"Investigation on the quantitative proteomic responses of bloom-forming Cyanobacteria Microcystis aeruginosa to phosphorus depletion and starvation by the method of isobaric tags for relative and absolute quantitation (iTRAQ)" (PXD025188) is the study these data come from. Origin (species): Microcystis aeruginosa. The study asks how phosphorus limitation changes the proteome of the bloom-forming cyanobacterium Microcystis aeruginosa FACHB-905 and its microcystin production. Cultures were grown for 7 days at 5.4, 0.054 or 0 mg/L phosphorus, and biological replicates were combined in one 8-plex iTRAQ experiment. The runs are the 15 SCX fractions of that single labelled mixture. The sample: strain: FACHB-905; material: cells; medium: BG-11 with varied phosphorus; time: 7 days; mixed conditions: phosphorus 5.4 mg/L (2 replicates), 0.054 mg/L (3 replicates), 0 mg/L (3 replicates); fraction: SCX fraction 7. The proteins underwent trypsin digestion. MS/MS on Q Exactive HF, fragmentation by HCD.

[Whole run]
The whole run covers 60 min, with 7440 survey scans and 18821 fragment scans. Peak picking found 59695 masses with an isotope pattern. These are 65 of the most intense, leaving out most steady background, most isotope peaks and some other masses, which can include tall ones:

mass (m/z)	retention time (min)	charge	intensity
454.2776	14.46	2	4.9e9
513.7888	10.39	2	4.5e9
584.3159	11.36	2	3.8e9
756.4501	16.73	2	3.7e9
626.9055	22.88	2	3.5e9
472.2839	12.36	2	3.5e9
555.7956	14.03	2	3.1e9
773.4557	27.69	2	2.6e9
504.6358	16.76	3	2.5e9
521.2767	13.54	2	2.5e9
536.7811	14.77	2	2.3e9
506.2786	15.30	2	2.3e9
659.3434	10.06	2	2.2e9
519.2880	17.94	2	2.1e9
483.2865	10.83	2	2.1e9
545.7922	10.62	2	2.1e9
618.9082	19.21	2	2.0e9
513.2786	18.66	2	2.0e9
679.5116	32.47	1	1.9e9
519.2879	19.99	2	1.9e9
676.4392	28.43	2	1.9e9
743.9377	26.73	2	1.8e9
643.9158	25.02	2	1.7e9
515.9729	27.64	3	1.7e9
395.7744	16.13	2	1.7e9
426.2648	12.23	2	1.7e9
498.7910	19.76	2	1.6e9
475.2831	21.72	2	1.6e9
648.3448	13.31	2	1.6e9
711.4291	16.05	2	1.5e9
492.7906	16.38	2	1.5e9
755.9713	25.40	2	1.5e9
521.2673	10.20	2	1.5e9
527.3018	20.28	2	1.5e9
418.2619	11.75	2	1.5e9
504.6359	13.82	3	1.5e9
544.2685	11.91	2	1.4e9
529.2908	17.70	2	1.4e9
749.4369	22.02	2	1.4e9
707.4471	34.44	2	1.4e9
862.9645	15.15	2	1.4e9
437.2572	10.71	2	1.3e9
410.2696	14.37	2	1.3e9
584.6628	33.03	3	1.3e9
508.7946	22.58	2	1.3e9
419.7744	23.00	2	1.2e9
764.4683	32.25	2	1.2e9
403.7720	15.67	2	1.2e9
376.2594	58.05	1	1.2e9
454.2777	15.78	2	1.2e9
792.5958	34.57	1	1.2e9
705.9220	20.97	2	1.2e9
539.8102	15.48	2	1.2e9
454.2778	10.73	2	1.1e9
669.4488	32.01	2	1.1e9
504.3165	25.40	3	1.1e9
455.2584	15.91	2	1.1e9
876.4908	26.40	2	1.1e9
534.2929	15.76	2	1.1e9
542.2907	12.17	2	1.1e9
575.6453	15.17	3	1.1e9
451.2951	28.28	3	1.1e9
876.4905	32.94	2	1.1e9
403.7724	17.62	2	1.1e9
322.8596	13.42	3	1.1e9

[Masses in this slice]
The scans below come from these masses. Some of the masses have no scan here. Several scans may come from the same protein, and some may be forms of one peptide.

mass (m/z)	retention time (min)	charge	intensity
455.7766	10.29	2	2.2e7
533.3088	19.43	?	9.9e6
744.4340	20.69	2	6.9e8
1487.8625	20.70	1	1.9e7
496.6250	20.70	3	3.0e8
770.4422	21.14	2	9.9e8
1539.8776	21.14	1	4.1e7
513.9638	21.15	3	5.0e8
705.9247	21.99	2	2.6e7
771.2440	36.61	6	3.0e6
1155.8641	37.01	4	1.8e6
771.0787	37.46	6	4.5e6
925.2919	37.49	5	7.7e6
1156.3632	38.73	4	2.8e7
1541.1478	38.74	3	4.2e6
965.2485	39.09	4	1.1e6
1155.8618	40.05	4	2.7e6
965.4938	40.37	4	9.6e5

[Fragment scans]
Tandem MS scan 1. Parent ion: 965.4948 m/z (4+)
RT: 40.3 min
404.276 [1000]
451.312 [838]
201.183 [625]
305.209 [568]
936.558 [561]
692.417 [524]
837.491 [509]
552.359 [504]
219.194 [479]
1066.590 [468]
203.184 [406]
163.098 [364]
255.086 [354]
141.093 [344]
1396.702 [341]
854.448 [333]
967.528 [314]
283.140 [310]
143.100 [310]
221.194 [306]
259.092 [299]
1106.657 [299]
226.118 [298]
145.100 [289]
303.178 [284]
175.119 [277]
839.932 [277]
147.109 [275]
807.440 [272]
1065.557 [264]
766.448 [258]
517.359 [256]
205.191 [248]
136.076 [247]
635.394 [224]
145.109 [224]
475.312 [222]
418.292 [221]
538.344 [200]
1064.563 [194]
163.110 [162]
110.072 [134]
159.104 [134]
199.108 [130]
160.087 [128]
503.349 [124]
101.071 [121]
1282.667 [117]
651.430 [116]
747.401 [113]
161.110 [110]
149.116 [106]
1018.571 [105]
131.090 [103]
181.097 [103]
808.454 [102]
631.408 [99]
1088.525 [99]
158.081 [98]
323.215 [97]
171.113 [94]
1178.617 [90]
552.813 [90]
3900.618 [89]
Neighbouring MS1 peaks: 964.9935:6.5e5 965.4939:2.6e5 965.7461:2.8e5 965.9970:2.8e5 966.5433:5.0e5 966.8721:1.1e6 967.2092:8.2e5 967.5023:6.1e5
Putative IDs:
1) [iTRAQ8plex]-VINDN[Deamidated]FGLAEGLMTTVHSM[Oxidation]TATQPTVDGPSK[iTRAQ8plex] selected as M+2 (very weak, 30%)
2) [iTRAQ8plex]-VINDNFGLAEGLMTTVHSM[Oxidation]TATQPTVDGPSK[iTRAQ8plex] selected as M+3 (very weak, 25%)
3) [iTRAQ8plex]-VIN[Deamidated]DNFGLAEGLMTTVHSM[Oxidation]TATQPTVDGPSK[iTRAQ8plex] selected as M+2 (very weak, 25%)
4) [iTRAQ8plex]-VINDNFGLAEGLM[Oxidation]TTVHSMTATQPTVDGPSK[iTRAQ8plex] selected as M+3 (very weak, 5%)
Annotated peaks for the leading candidate:
- y1+, 451.312
- y2+, 538.344
- y3+, 635.394
- y4+, 692.417
- y5+, 807.440
- y8++, 552.813
- y24++, 1396.702
- b1+, 404.276
- b2+, 517.359
- b3+, 631.408
- b8+, 1178.617
- imm(Q), 101.071
- imm(H), 110.072
- intact tag, 305.209

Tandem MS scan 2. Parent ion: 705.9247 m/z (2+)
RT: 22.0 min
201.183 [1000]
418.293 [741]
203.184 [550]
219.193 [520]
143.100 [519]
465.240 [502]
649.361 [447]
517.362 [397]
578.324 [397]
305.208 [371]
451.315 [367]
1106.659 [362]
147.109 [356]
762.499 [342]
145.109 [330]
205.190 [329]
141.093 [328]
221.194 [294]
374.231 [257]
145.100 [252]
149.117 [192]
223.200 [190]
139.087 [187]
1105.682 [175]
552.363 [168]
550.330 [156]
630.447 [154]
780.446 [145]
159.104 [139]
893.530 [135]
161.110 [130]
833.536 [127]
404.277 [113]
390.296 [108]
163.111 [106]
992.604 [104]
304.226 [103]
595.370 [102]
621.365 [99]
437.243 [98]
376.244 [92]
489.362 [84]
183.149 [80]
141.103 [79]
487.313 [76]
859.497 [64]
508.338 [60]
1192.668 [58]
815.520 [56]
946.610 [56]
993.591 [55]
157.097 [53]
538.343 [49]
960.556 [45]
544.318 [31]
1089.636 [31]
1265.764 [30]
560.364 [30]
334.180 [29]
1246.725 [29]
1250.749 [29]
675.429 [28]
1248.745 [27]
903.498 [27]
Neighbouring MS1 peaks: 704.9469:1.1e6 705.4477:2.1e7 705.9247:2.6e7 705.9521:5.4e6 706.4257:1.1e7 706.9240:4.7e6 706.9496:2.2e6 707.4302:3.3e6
Putative IDs:
1) [iTRAQ8plex]-C[Carbamidomethyl]LAPITK[iTRAQ8plex] (very strong, 98%)
Annotated peaks:
- y1+, 451.315
- y2+, 552.363
- y4+, 762.499
- y5+, 833.536
- y6+, 946.610
- b1+, 465.240
- b2+, 578.324
- b3+, 649.361
- b5+, 859.497
- y5-H2O+, 815.520
- a1+, 437.243
- a2+, 550.330
- a3+, 621.365
- intact tag, 305.208

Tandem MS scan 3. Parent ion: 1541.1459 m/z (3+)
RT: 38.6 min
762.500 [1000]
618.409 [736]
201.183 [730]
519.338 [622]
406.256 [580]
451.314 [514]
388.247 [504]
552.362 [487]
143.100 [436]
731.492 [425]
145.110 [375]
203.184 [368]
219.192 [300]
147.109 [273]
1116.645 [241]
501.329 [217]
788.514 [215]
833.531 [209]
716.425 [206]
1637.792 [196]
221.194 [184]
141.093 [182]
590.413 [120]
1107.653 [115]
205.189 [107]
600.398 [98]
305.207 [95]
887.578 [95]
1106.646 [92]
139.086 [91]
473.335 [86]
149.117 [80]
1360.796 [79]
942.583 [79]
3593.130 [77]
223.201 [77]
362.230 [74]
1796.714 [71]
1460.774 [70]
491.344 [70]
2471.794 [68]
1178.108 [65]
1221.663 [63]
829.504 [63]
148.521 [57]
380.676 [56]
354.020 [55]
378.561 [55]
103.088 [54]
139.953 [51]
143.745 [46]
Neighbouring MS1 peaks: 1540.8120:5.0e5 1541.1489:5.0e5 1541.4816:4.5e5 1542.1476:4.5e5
Putative IDs:
1) [iTRAQ8plex]-TIVLGVNDNEYDPAK[iTRAQ8plex]DLIVSNASC[Carbamidomethyl]TTN[Deamidated]C[Carbamidomethyl]LAPITK[iTRAQ8plex] selected as M+1 (weak, 60%)
2) [iTRAQ8plex]-TIVLGVNDNEYDPAK[iTRAQ8plex]DLIVSNASC[Carbamidomethyl]TTNC[Carbamidomethyl]LAPITK[iTRAQ8plex] selected as M+2 (very weak, 20%)
3) [iTRAQ8plex]-TIVLGVNDNEYDPAK[iTRAQ8plex]DLIVSN[Deamidated]ASC[Carbamidomethyl]TTNC[Carbamidomethyl]LAPITK[iTRAQ8plex] selected as M+1 (very weak, 10%)
Annotated peaks for the leading candidate:
- y1+, 451.314
- y2+, 552.362
- y4+, 762.500
- y5+, 833.531
- y7+, 1106.646
- y8+, 1221.663
- b1+, 406.256
- b2+, 519.338
- b3+, 618.409
- b4+, 731.492
- b5+, 788.514
- b6+, 887.578
- b8+, 1116.645
- b12+, 1637.792
- b2-H2O+, 501.329
- b3-H2O+, 600.398
- a2+, 491.344
- a3+, 590.413
- internal PAK[iTRAQ8plex]DL, 829.504
- internal PAK[iTRAQ8plex]DLI, 942.583
- intact tag, 305.207
- y7+ M+1, 1107.653

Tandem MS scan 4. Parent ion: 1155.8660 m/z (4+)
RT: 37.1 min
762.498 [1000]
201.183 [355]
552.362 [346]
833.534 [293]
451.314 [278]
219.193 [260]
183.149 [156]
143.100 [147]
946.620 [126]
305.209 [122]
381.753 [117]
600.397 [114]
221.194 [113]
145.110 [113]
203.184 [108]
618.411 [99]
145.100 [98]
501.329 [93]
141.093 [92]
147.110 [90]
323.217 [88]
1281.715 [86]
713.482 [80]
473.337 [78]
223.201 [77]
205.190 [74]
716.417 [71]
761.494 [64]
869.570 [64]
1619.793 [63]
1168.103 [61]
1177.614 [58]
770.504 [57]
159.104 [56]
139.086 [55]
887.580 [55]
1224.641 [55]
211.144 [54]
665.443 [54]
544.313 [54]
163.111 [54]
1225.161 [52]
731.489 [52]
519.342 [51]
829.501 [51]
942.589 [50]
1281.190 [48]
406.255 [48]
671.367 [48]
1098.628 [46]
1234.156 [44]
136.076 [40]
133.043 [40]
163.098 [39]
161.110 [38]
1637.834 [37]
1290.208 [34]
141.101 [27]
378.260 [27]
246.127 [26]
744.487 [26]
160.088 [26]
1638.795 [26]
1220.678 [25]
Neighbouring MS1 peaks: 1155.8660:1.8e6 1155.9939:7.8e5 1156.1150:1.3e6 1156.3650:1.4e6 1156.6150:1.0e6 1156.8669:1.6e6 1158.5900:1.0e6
Putative IDs:
1) [iTRAQ8plex]-TIVLGVNDN[Deamidated]EYDPAK[iTRAQ8plex]DLIVSNASC[Carbamidomethyl]TTNC[Carbamidomethyl]LAPITK[iTRAQ8plex] (weak, 40%)
2) [iTRAQ8plex]-TIVLGVNDNEYDPAK[iTRAQ8plex]DLIVSNASC[Carbamidomethyl]TTNC[Carbamidomethyl]LAPITK[iTRAQ8plex] selected as M+1 (very weak, 25%)
3) [iTRAQ8plex]-TIVLGVN[Deamidated]DNEYDPAK[iTRAQ8plex]DLIVSNASC[Carbamidomethyl]TTNC[Carbamidomethyl]LAPITK[iTRAQ8plex] (very weak, 15%)
Annotated peaks for the leading candidate:
- y1+, 451.314
- y2+, 552.362
- y3+, 665.443
- y4+, 762.498
- y4++, 381.753
- y5+, 833.534
- y6+, 946.620
- y8+, 1220.678
- b1+, 406.255
- b2+, 519.342
- b3+, 618.411
- b4+, 731.489
- b6+, 887.580
- b12+, 1638.795
- b16++, 1177.614
- b17++, 1234.156
- y4-H2O+, 744.487
- b2-H2O+, 501.329
- b3-H2O+, 600.397
- b4-H2O+, 713.482
- b5-H2O+, 770.504
- b6-H2O+, 869.570
- b8-H2O+, 1098.628
- b17-H2O++, 1225.161
- a1+, 378.260
- internal PI-CO, 183.149
- internal PI, 211.144
- internal DPAK[iTRAQ8plex], 716.417
- internal PAK[iTRAQ8plex]DL, 829.501
- internal PAK[iTRAQ8plex]DLI, 942.589
- imm(C(cam)), 133.043
- imm(Y), 136.076
- intact tag, 305.209

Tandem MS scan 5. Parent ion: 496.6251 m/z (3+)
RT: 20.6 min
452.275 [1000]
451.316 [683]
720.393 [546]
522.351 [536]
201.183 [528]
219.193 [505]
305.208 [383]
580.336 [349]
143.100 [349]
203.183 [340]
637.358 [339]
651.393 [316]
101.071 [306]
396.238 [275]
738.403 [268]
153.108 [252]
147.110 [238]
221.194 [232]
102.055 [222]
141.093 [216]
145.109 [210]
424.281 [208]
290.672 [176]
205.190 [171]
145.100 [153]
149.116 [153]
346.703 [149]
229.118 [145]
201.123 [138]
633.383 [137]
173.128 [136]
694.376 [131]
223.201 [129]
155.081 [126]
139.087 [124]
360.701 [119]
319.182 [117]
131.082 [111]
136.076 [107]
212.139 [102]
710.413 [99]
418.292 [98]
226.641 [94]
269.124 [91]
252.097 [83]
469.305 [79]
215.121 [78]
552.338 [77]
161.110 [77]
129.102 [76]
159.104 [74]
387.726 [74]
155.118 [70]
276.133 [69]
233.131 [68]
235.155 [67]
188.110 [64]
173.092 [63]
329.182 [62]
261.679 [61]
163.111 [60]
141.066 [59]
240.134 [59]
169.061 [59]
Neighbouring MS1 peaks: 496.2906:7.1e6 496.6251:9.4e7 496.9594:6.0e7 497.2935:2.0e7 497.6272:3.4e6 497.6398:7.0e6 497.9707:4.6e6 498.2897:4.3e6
Putative IDs:
1) [iTRAQ8plex]-FQGTVEAK[iTRAQ8plex] (very strong, 99%)
Annotated peaks:
- y1+, 451.316
- y2+, 522.351
- y2++, 261.679
- y3+, 651.393
- b1+, 452.275
- b2+, 580.336
- b3+, 637.358
- b4+, 738.403
- y3-H2O+, 633.383
- b4-H2O+, 720.393
- a1+, 424.281
- a2+, 552.338
- a4+, 710.413
- imm(Q), 101.071
- imm(E), 102.055
- intact tag, 305.208

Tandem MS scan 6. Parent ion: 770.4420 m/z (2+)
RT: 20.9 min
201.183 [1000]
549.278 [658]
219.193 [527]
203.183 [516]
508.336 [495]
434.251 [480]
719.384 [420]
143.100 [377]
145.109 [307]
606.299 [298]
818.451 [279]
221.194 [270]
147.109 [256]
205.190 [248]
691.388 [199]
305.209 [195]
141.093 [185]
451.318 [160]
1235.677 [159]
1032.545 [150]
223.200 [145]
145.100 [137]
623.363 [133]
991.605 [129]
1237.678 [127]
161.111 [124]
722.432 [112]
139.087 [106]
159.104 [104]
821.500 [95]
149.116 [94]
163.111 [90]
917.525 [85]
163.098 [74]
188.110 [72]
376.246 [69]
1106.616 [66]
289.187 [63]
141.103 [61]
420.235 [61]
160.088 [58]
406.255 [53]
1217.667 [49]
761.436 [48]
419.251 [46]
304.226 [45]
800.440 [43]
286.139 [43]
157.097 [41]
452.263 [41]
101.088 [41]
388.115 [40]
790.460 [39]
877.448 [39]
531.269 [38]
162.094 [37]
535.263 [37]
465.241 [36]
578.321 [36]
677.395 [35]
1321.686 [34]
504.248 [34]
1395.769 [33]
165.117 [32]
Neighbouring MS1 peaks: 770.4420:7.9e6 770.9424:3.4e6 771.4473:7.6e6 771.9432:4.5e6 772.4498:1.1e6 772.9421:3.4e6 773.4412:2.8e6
Putative IDs:
1) [iTRAQ8plex]-EDGIVVDGK[iTRAQ8plex] (very strong, 99%)
Annotated peaks:
- y1+, 451.318
- y2+, 508.336
- y3+, 623.363
- y4+, 722.432
- y5+, 821.500
- y7+, 991.605
- b1+, 434.251
- b2+, 549.278
- b3+, 606.299
- b4+, 719.384
- b5+, 818.451
- b6+, 917.525
- b7+, 1032.545
- b2-H2O+, 531.269
- b5-H2O+, 800.440
- a1+, 406.255
- a4+, 691.388
- a5+, 790.460
- prec-H2O++, 761.436
- internal DGI, 286.139
- intact tag, 305.209

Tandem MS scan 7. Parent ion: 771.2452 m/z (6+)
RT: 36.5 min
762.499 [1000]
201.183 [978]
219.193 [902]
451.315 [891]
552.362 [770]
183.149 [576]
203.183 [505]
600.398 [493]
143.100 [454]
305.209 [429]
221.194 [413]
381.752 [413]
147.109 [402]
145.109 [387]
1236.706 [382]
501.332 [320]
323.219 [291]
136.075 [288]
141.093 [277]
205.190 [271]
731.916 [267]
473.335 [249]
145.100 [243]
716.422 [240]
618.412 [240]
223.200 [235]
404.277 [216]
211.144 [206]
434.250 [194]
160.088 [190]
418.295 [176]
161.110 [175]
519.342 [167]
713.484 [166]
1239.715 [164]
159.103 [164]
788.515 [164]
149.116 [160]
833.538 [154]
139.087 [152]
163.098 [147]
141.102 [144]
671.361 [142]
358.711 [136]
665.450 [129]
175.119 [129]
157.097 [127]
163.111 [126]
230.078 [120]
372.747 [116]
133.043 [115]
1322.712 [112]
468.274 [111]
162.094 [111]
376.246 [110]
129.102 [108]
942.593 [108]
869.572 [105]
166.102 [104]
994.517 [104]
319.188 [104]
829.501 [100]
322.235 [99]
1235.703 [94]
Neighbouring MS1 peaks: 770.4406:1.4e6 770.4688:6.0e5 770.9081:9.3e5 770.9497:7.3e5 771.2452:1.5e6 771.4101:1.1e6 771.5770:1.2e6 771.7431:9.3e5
Putative IDs:
1) [iTRAQ8plex]-TIVLGVNDNEYDPAK[iTRAQ8plex]DLIVSNASC[Carbamidomethyl]TTNC[Carbamidomethyl]LAPITK[iTRAQ8plex] selected as M+3 (very weak, 25%)
2) [iTRAQ8plex]-TIVLGVNDNEYDPAK[iTRAQ8plex]DLIVSNASC[Carbamidomethyl]TTN[Deamidated]C[Carbamidomethyl]LAPITK[iTRAQ8plex] selected as M+2 (very weak, 10%)
3) [iTRAQ8plex]-TIVLGVNDN[Deamidated]EYDPAK[iTRAQ8plex]DLIVSNASC[Carbamidomethyl]TTNC[Carbamidomethyl]LAPITK[iTRAQ8plex] selected as M+2 (very weak, 10%)
4) [iTRAQ8plex]-TIVLGVN[Deamidated]DNEYDPAK[iTRAQ8plex]DLIVSNASC[Carbamidomethyl]TTNC[Carbamidomethyl]LAPITK[iTRAQ8plex] selected as M+2 (very weak, 10%)
Annotated peaks for the leading candidate:
- y1+, 451.315
- y2+, 552.362
- y3+, 665.450
- y4+, 762.499
- y4++, 381.752
- y5+, 833.538
- b2+, 519.342
- b3+, 618.412
- b5+, 788.515
- y4-H2O++, 372.747
- b2-H2O+, 501.332
- b3-H2O+, 600.398
- b4-H2O+, 713.484
- b6-H2O+, 869.572
- internal DPAK[iTRAQ8plex], 716.422
- internal PAK[iTRAQ8plex]DL, 829.501
- internal PAK[iTRAQ8plex]DLI, 942.593
- imm(C(cam)), 133.043
- imm(Y), 136.075
- intact tag, 305.209

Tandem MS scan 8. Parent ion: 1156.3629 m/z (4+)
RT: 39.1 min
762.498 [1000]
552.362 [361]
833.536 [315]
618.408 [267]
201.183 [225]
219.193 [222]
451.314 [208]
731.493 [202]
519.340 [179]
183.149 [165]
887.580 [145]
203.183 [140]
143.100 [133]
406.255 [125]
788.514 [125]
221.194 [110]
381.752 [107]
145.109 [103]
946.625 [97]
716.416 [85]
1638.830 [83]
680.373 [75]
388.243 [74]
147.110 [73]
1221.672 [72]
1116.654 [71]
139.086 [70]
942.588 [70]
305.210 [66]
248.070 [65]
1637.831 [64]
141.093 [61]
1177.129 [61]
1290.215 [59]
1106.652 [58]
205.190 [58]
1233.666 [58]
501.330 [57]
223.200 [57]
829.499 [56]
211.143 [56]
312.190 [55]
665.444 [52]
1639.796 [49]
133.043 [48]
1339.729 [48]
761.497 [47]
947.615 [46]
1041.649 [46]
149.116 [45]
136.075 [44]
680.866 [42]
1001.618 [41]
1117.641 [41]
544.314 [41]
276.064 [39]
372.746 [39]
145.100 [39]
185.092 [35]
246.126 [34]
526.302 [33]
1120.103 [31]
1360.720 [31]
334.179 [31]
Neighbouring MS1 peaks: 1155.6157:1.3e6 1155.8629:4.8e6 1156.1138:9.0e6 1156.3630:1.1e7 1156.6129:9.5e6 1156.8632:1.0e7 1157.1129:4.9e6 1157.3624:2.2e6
Putative IDs:
1) [iTRAQ8plex]-TIVLGVNDNEYDPAK[iTRAQ8plex]DLIVSNASC[Carbamidomethyl]TTN[Deamidated]C[Carbamidomethyl]LAPITK[iTRAQ8plex] selected as M+2 (moderate, 70%)
2) [iTRAQ8plex]-TIVLGVNDNEYDPAK[iTRAQ8plex]DLIVSNASC[Carbamidomethyl]TTNC[Carbamidomethyl]LAPITK[iTRAQ8plex] selected as M+3 (very weak, 15%)
3) [iTRAQ8plex]-TIVLGVNDNEYDPAK[iTRAQ8plex]DLIVSN[Deamidated]ASC[Carbamidomethyl]TTNC[Carbamidomethyl]LAPITK[iTRAQ8plex] selected as M+2 (very weak, 5%)
Annotated peaks for the leading candidate:
- y1+, 451.314
- y2+, 552.362
- y3+, 665.444
- y4+, 762.498
- y4++, 381.752
- y5+, 833.536
- y6+, 946.625
- y7+, 1106.652
- y8+, 1221.672
- b1+, 406.255
- b2+, 519.340
- b3+, 618.408
- b4+, 731.493
- b5+, 788.514
- b6+, 887.580
- b7+, 1001.618
- b8+, 1116.654
- b12+, 1637.831
- b16++, 1177.129
- b17++, 1233.666
- b18++, 1290.215
- b19++, 1339.729
- y4-H2O++, 372.746
- b2-H2O+, 501.330
- internal PI-CO, 183.149
- internal PI, 211.143
- internal SC[Carbamidomethyl], 248.070
- internal N[Deamidated]C[Carbamidomethyl], 276.064
- internal PIT, 312.190
- internal DPAK[iTRAQ8plex], 716.416
- internal PAK[iTRAQ8plex]DL, 829.499
- internal PAK[iTRAQ8plex]DLI, 942.588
- imm(C(cam)), 133.043
- imm(Y), 136.075
- intact tag, 305.210
- b12+ M+1, 1638.830

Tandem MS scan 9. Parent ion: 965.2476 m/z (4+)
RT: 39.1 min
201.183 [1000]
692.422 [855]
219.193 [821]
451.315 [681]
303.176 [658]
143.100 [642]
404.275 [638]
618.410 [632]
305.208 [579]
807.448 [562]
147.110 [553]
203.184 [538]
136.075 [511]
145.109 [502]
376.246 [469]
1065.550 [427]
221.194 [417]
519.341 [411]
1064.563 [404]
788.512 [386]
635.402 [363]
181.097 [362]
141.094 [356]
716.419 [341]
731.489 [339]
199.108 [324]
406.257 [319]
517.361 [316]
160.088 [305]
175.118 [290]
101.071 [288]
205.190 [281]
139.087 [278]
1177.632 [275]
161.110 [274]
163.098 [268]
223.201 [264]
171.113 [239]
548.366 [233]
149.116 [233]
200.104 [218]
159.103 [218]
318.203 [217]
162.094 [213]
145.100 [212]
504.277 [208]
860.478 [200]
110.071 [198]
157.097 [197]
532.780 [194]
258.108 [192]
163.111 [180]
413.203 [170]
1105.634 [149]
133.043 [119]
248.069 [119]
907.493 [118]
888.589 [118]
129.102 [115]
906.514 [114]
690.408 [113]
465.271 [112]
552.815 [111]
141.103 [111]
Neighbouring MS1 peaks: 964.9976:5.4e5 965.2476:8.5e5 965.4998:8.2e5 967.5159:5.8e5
Putative IDs:
1) [iTRAQ8plex]-VINDNFGLAEGLM[Oxidation]TTVHSMTATQPTVDGPSK[iTRAQ8plex] selected as M+2 (weak, 45%)
2) [iTRAQ8plex]-VINDNFGLAEGLMTTVHSM[Oxidation]TATQPTVDGPSK[iTRAQ8plex] selected as M+2 (weak, 40%)
Annotated peaks for the leading candidate:
- y1+, 451.315
- y3+, 635.402
- y3++, 318.203
- y4+, 692.422
- y5+, 807.448
- y6+, 906.514
- y8++, 552.815
- b1+, 404.275
- b2+, 517.361
- b5+, 860.478
- b7+, 1064.563
- b8+, 1177.632
- internal AEG, 258.108
- internal PTVD, 413.203
- imm(Q), 101.071
- imm(H), 110.071
- intact tag, 305.208

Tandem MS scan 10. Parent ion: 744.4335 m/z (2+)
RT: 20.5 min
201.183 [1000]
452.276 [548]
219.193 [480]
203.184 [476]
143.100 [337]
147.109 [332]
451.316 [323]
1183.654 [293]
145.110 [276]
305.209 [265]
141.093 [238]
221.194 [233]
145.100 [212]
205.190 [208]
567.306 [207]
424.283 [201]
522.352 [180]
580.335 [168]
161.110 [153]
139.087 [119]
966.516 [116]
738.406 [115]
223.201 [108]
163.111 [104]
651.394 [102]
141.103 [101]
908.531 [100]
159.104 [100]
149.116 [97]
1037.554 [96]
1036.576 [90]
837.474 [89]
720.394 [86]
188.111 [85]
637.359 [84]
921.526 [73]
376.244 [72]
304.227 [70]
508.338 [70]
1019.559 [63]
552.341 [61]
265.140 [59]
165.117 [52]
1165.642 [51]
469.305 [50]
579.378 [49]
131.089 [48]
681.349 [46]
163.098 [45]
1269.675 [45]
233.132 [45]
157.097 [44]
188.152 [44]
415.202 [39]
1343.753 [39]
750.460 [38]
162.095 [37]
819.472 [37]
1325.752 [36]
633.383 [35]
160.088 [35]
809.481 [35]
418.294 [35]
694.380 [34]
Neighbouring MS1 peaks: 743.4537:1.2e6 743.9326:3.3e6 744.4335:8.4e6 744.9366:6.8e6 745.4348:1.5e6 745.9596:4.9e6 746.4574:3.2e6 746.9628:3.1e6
The same neutral mass as scan 5, at another charge and at about the same time. Shared peaks include that scan's b1+, b2+, b3+, b4+, y1+, y2+ and y3+.
Putative IDs:
1) [iTRAQ8plex]-FQGTVEAK[iTRAQ8plex] (very strong, 99%)
Annotated peaks:
- y1+, 451.316
- y2+, 522.352
- y3+, 651.394
- y4+, 750.460
- y6+, 908.531
- b1+, 452.276
- b2+, 580.335
- b3+, 637.359
- b4+, 738.406
- b5+, 837.474
- b6+, 966.516
- b7+, 1037.554
- y3-H2O+, 633.383
- b4-H2O+, 720.394
- a1+, 424.283
- a2+, 552.341
- a5+, 809.481
- intact tag, 305.209

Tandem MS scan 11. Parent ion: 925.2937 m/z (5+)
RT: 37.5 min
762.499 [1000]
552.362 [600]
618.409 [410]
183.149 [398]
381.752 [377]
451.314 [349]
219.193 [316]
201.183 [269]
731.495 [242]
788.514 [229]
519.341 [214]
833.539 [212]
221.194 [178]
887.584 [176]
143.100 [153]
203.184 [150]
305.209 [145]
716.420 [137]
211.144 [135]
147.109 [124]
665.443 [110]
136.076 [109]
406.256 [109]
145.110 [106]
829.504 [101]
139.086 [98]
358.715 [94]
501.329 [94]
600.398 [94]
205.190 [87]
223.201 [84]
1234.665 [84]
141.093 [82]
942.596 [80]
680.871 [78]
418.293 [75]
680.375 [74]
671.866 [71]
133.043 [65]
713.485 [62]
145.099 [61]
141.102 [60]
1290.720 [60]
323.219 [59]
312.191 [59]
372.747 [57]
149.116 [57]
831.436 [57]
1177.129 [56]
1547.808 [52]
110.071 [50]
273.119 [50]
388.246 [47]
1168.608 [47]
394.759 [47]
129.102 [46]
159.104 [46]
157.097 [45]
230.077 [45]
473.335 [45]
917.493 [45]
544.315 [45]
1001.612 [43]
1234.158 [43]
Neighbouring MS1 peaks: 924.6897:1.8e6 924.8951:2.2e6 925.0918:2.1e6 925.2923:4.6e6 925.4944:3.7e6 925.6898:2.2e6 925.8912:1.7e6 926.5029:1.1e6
Putative IDs:
1) [iTRAQ8plex]-TIVLGVNDNEYDPAK[iTRAQ8plex]DLIVSNASC[Carbamidomethyl]TTNC[Carbamidomethyl]LAPITK[iTRAQ8plex] selected as M+3 (weak, 60%)
2) [iTRAQ8plex]-TIVLGVNDNEYDPAK[iTRAQ8plex]DLIVSN[Deamidated]ASC[Carbamidomethyl]TTNC[Carbamidomethyl]LAPITK[iTRAQ8plex] selected as M+2 (very weak, 10%)
3) [iTRAQ8plex]-TIVLGVNDNEYDPAK[iTRAQ8plex]DLIVSNASC[Carbamidomethyl]TTN[Deamidated]C[Carbamidomethyl]LAPITK[iTRAQ8plex] selected as M+2 (very weak, 10%)
4) [iTRAQ8plex]-TIVLGVNDN[Deamidated]EYDPAK[iTRAQ8plex]DLIVSNASC[Carbamidomethyl]TTNC[Carbamidomethyl]LAPITK[iTRAQ8plex] selected as M+2 (very weak, 10%)
Annotated peaks for the leading candidate:
- y1+, 451.314
- y2+, 552.362
- y3+, 665.443
- y4+, 762.499
- y4++, 381.752
- y5+, 833.539
- y26+++, 1168.608
- b1+, 406.256
- b2+, 519.341
- b3+, 618.409
- b4+, 731.495
- b5+, 788.514
- b6+, 887.584
- b7+, 1001.612
- b16++, 1177.129
- y4-H2O++, 372.747
- b2-H2O+, 501.329
- b3-H2O+, 600.398
- b4-H2O+, 713.485
- internal GV-CO, 129.102
- internal GV, 157.097
- internal PI-CO, 183.149
- internal PI, 211.144
- internal ND, 230.077
- internal SNA, 273.119
- internal PIT, 312.191
- internal DPAK[iTRAQ8plex], 716.420
- internal PAK[iTRAQ8plex]DL, 829.504
- imm(C(cam)), 133.043
- imm(Y), 136.076
- intact tag, 305.209

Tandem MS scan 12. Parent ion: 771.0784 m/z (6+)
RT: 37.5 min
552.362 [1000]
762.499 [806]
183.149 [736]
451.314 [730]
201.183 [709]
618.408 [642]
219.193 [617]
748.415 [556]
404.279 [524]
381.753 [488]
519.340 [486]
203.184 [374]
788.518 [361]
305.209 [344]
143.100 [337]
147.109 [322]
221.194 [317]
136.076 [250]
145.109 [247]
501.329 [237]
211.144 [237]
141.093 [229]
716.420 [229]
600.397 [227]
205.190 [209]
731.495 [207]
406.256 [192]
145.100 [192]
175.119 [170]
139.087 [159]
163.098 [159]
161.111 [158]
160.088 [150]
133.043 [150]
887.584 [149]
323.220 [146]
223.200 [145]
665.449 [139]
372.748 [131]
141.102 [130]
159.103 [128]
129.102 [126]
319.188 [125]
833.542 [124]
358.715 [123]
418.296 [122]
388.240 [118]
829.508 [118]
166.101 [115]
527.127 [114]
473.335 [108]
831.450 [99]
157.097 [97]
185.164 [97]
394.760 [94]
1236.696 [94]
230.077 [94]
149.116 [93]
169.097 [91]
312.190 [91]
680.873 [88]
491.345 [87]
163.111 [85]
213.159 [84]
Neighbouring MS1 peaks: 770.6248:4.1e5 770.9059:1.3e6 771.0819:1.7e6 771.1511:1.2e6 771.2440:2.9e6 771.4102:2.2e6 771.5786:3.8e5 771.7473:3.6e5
Putative IDs:
1) [iTRAQ8plex]-TIVLGVNDNEYDPAK[iTRAQ8plex]DLIVSNASC[Carbamidomethyl]TTNC[Carbamidomethyl]LAPITK[iTRAQ8plex] selected as M+2 (weak, 40%)
2) [iTRAQ8plex]-TIVLGVNDN[Deamidated]EYDPAK[iTRAQ8plex]DLIVSNASC[Carbamidomethyl]TTNC[Carbamidomethyl]LAPITK[iTRAQ8plex] selected as M+1 (very weak, 20%)
3) [iTRAQ8plex]-TIVLGVN[Deamidated]DNEYDPAK[iTRAQ8plex]DLIVSNASC[Carbamidomethyl]TTNC[Carbamidomethyl]LAPITK[iTRAQ8plex] selected as M+1 (very weak, 15%)
4) [iTRAQ8plex]-TIVLGVNDNEYDPAK[iTRAQ8plex]DLIVSN[Deamidated]ASC[Carbamidomethyl]TTNC[Carbamidomethyl]LAPITK[iTRAQ8plex] selected as M+1 (very weak, 10%)
Annotated peaks for the leading candidate:
- y1+, 451.314
- y2+, 552.362
- y3+, 665.449
- y4+, 762.499
- y4++, 381.753
- y5+, 833.542
- b1+, 406.256
- b2+, 519.340
- b3+, 618.408
- b4+, 731.495
- b5+, 788.518
- b6+, 887.584
- y4-H2O++, 372.748
- b2-H2O+, 501.329
- b3-H2O+, 600.397
- a2+, 491.345
- internal PIT, 312.190
- internal DPAK[iTRAQ8plex], 716.420
- internal PAK[iTRAQ8plex]DL, 829.508
- imm(C(cam)), 133.043
- imm(Y), 136.076
- intact tag, 305.209

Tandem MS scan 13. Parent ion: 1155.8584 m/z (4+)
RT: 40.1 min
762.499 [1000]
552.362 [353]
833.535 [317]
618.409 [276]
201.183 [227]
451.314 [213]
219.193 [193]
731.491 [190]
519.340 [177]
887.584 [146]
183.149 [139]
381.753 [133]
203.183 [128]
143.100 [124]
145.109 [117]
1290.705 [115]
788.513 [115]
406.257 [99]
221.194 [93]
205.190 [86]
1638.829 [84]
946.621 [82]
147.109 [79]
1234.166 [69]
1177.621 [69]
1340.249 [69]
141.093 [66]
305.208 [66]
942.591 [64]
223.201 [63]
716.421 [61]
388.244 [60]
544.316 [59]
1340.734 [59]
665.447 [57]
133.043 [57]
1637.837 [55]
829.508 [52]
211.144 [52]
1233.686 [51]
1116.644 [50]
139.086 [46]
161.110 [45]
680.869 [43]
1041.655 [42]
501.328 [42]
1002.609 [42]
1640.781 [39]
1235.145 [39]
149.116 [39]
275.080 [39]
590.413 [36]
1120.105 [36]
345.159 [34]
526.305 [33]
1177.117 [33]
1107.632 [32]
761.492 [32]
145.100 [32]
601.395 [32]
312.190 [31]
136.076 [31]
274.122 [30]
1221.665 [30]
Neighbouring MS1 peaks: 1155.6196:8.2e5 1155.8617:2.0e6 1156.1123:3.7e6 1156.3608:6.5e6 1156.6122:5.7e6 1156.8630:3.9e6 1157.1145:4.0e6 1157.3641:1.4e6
Relative to scan 2, the neutral mass is about 3209.57 Da heavier. Shared peaks include scan 2's y1+, y2+, y4+, y5+ and y6+.
Putative IDs:
1) [iTRAQ8plex]-TIVLGVN[Deamidated]DNEYDPAK[iTRAQ8plex]DLIVSNASC[Carbamidomethyl]TTNC[Carbamidomethyl]LAPITK[iTRAQ8plex] (weak, 60%)
2) [iTRAQ8plex]-TIVLGVNDN[Deamidated]EYDPAK[iTRAQ8plex]DLIVSNASC[Carbamidomethyl]TTNC[Carbamidomethyl]LAPITK[iTRAQ8plex] (very weak, 30%)
Annotated peaks for the leading candidate:
- y1+, 451.314
- y2+, 552.362
- y3+, 665.447
- y4+, 762.499
- y4++, 381.753
- y5+, 833.535
- y6+, 946.621
- b1+, 406.257
- b2+, 519.340
- b3+, 618.409
- b4+, 731.491
- b5+, 788.513
- b6+, 887.584
- b7+, 1002.609
- b12+, 1638.829
- b15++, 1120.105
- b16++, 1177.621
- b17++, 1234.166
- b18++, 1290.705
- b19++, 1340.249
- b2-H2O+, 501.328
- a3+, 590.413
- internal PI-CO, 183.149
- internal PI, 211.144
- internal C[Carbamidomethyl]L, 274.122
- internal NC[Carbamidomethyl], 275.080
- internal PIT, 312.190
- internal C[Carbamidomethyl]LA, 345.159
- internal PAK[iTRAQ8plex], 601.395
- internal DPAK[iTRAQ8plex], 716.421
- internal PAK[iTRAQ8plex]DL, 829.508
- internal PAK[iTRAQ8plex]DLI, 942.591
- imm(C(cam)), 133.043
- imm(Y), 136.076
- intact tag, 305.208

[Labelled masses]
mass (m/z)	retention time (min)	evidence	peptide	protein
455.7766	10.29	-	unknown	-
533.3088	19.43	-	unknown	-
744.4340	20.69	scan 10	[iTRAQ8plex]-FQGTVEAK[iTRAQ8plex]	Glyceraldehyde-3-phosphate dehydrogenase (B0JMM6)
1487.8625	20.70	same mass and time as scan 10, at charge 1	[iTRAQ8plex]-FQGTVEAK[iTRAQ8plex]	Glyceraldehyde-3-phosphate dehydrogenase (B0JMM6)
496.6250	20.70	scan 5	[iTRAQ8plex]-FQGTVEAK[iTRAQ8plex]	Glyceraldehyde-3-phosphate dehydrogenase (B0JMM6)
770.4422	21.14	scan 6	[iTRAQ8plex]-EDGIVVDGK[iTRAQ8plex]	Glyceraldehyde-3-phosphate dehydrogenase (B0JMM6)
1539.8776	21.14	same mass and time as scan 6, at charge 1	[iTRAQ8plex]-EDGIVVDGK[iTRAQ8plex]	Glyceraldehyde-3-phosphate dehydrogenase (B0JMM6)
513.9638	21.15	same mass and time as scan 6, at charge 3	[iTRAQ8plex]-EDGIVVDGK[iTRAQ8plex]	Glyceraldehyde-3-phosphate dehydrogenase (B0JMM6)
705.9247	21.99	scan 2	[iTRAQ8plex]-C[Carbamidomethyl]LAPITK[iTRAQ8plex]	Glyceraldehyde-3-phosphate dehydrogenase (B0JMM6)
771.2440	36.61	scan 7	[iTRAQ8plex]-TIVLGVNDNEYDPAK[iTRAQ8plex]DLIVSNASC[Carbamidomethyl]TTNC[Carbamidomethyl]LAPITK[iTRAQ8plex] selected as M+3 (only a guess)	Glyceraldehyde-3-phosphate dehydrogenase (B0JMM6), if the peptide is right
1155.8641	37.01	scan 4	[iTRAQ8plex]-TIVLGVNDN[Deamidated]EYDPAK[iTRAQ8plex]DLIVSNASC[Carbamidomethyl]TTNC[Carbamidomethyl]LAPITK[iTRAQ8plex] (uncertain)	Glyceraldehyde-3-phosphate dehydrogenase (B0JMM6)
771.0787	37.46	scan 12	[iTRAQ8plex]-TIVLGVNDNEYDPAK[iTRAQ8plex]DLIVSNASC[Carbamidomethyl]TTNC[Carbamidomethyl]LAPITK[iTRAQ8plex] selected as M+2 (uncertain)	Glyceraldehyde-3-phosphate dehydrogenase (B0JMM6)
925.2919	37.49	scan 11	[iTRAQ8plex]-TIVLGVNDNEYDPAK[iTRAQ8plex]DLIVSNASC[Carbamidomethyl]TTNC[Carbamidomethyl]LAPITK[iTRAQ8plex] selected as M+3 (uncertain)	Glyceraldehyde-3-phosphate dehydrogenase (B0JMM6)
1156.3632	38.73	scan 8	[iTRAQ8plex]-TIVLGVNDNEYDPAK[iTRAQ8plex]DLIVSNASC[Carbamidomethyl]TTN[Deamidated]C[Carbamidomethyl]LAPITK[iTRAQ8plex] selected as M+2 (uncertain)	Glyceraldehyde-3-phosphate dehydrogenase (B0JMM6)
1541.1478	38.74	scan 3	[iTRAQ8plex]-TIVLGVNDNEYDPAK[iTRAQ8plex]DLIVSNASC[Carbamidomethyl]TTN[Deamidated]C[Carbamidomethyl]LAPITK[iTRAQ8plex] selected as M+1 (uncertain)	Glyceraldehyde-3-phosphate dehydrogenase (B0JMM6)
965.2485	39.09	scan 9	[iTRAQ8plex]-VINDNFGLAEGLM[Oxidation]TTVHSMTATQPTVDGPSK[iTRAQ8plex] selected as M+2 (site uncertain)	Glyceraldehyde-3-phosphate dehydrogenase (B0JMM6)
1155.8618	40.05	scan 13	[iTRAQ8plex]-TIVLGVN[Deamidated]DNEYDPAK[iTRAQ8plex]DLIVSNASC[Carbamidomethyl]TTNC[Carbamidomethyl]LAPITK[iTRAQ8plex] (site uncertain)	Glyceraldehyde-3-phosphate dehydrogenase (B0JMM6)
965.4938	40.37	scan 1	[iTRAQ8plex]-VINDN[Deamidated]FGLAEGLMTTVHSM[Oxidation]TATQPTVDGPSK[iTRAQ8plex] selected as M+2 (modification uncertain)	Glyceraldehyde-3-phosphate dehydrogenase (B0JMM6)

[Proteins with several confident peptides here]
- Scans 1, 2, 3, 4, 5, 6, 8, 9, 10, 11, 12 and 13: 5 peptides of Glyceraldehyde-3-phosphate dehydrogenase (MAE_34890, B0JMM6). These scans cover residues 55-71 and 132-196 of its 344 residues. Scan 7 may belong here too.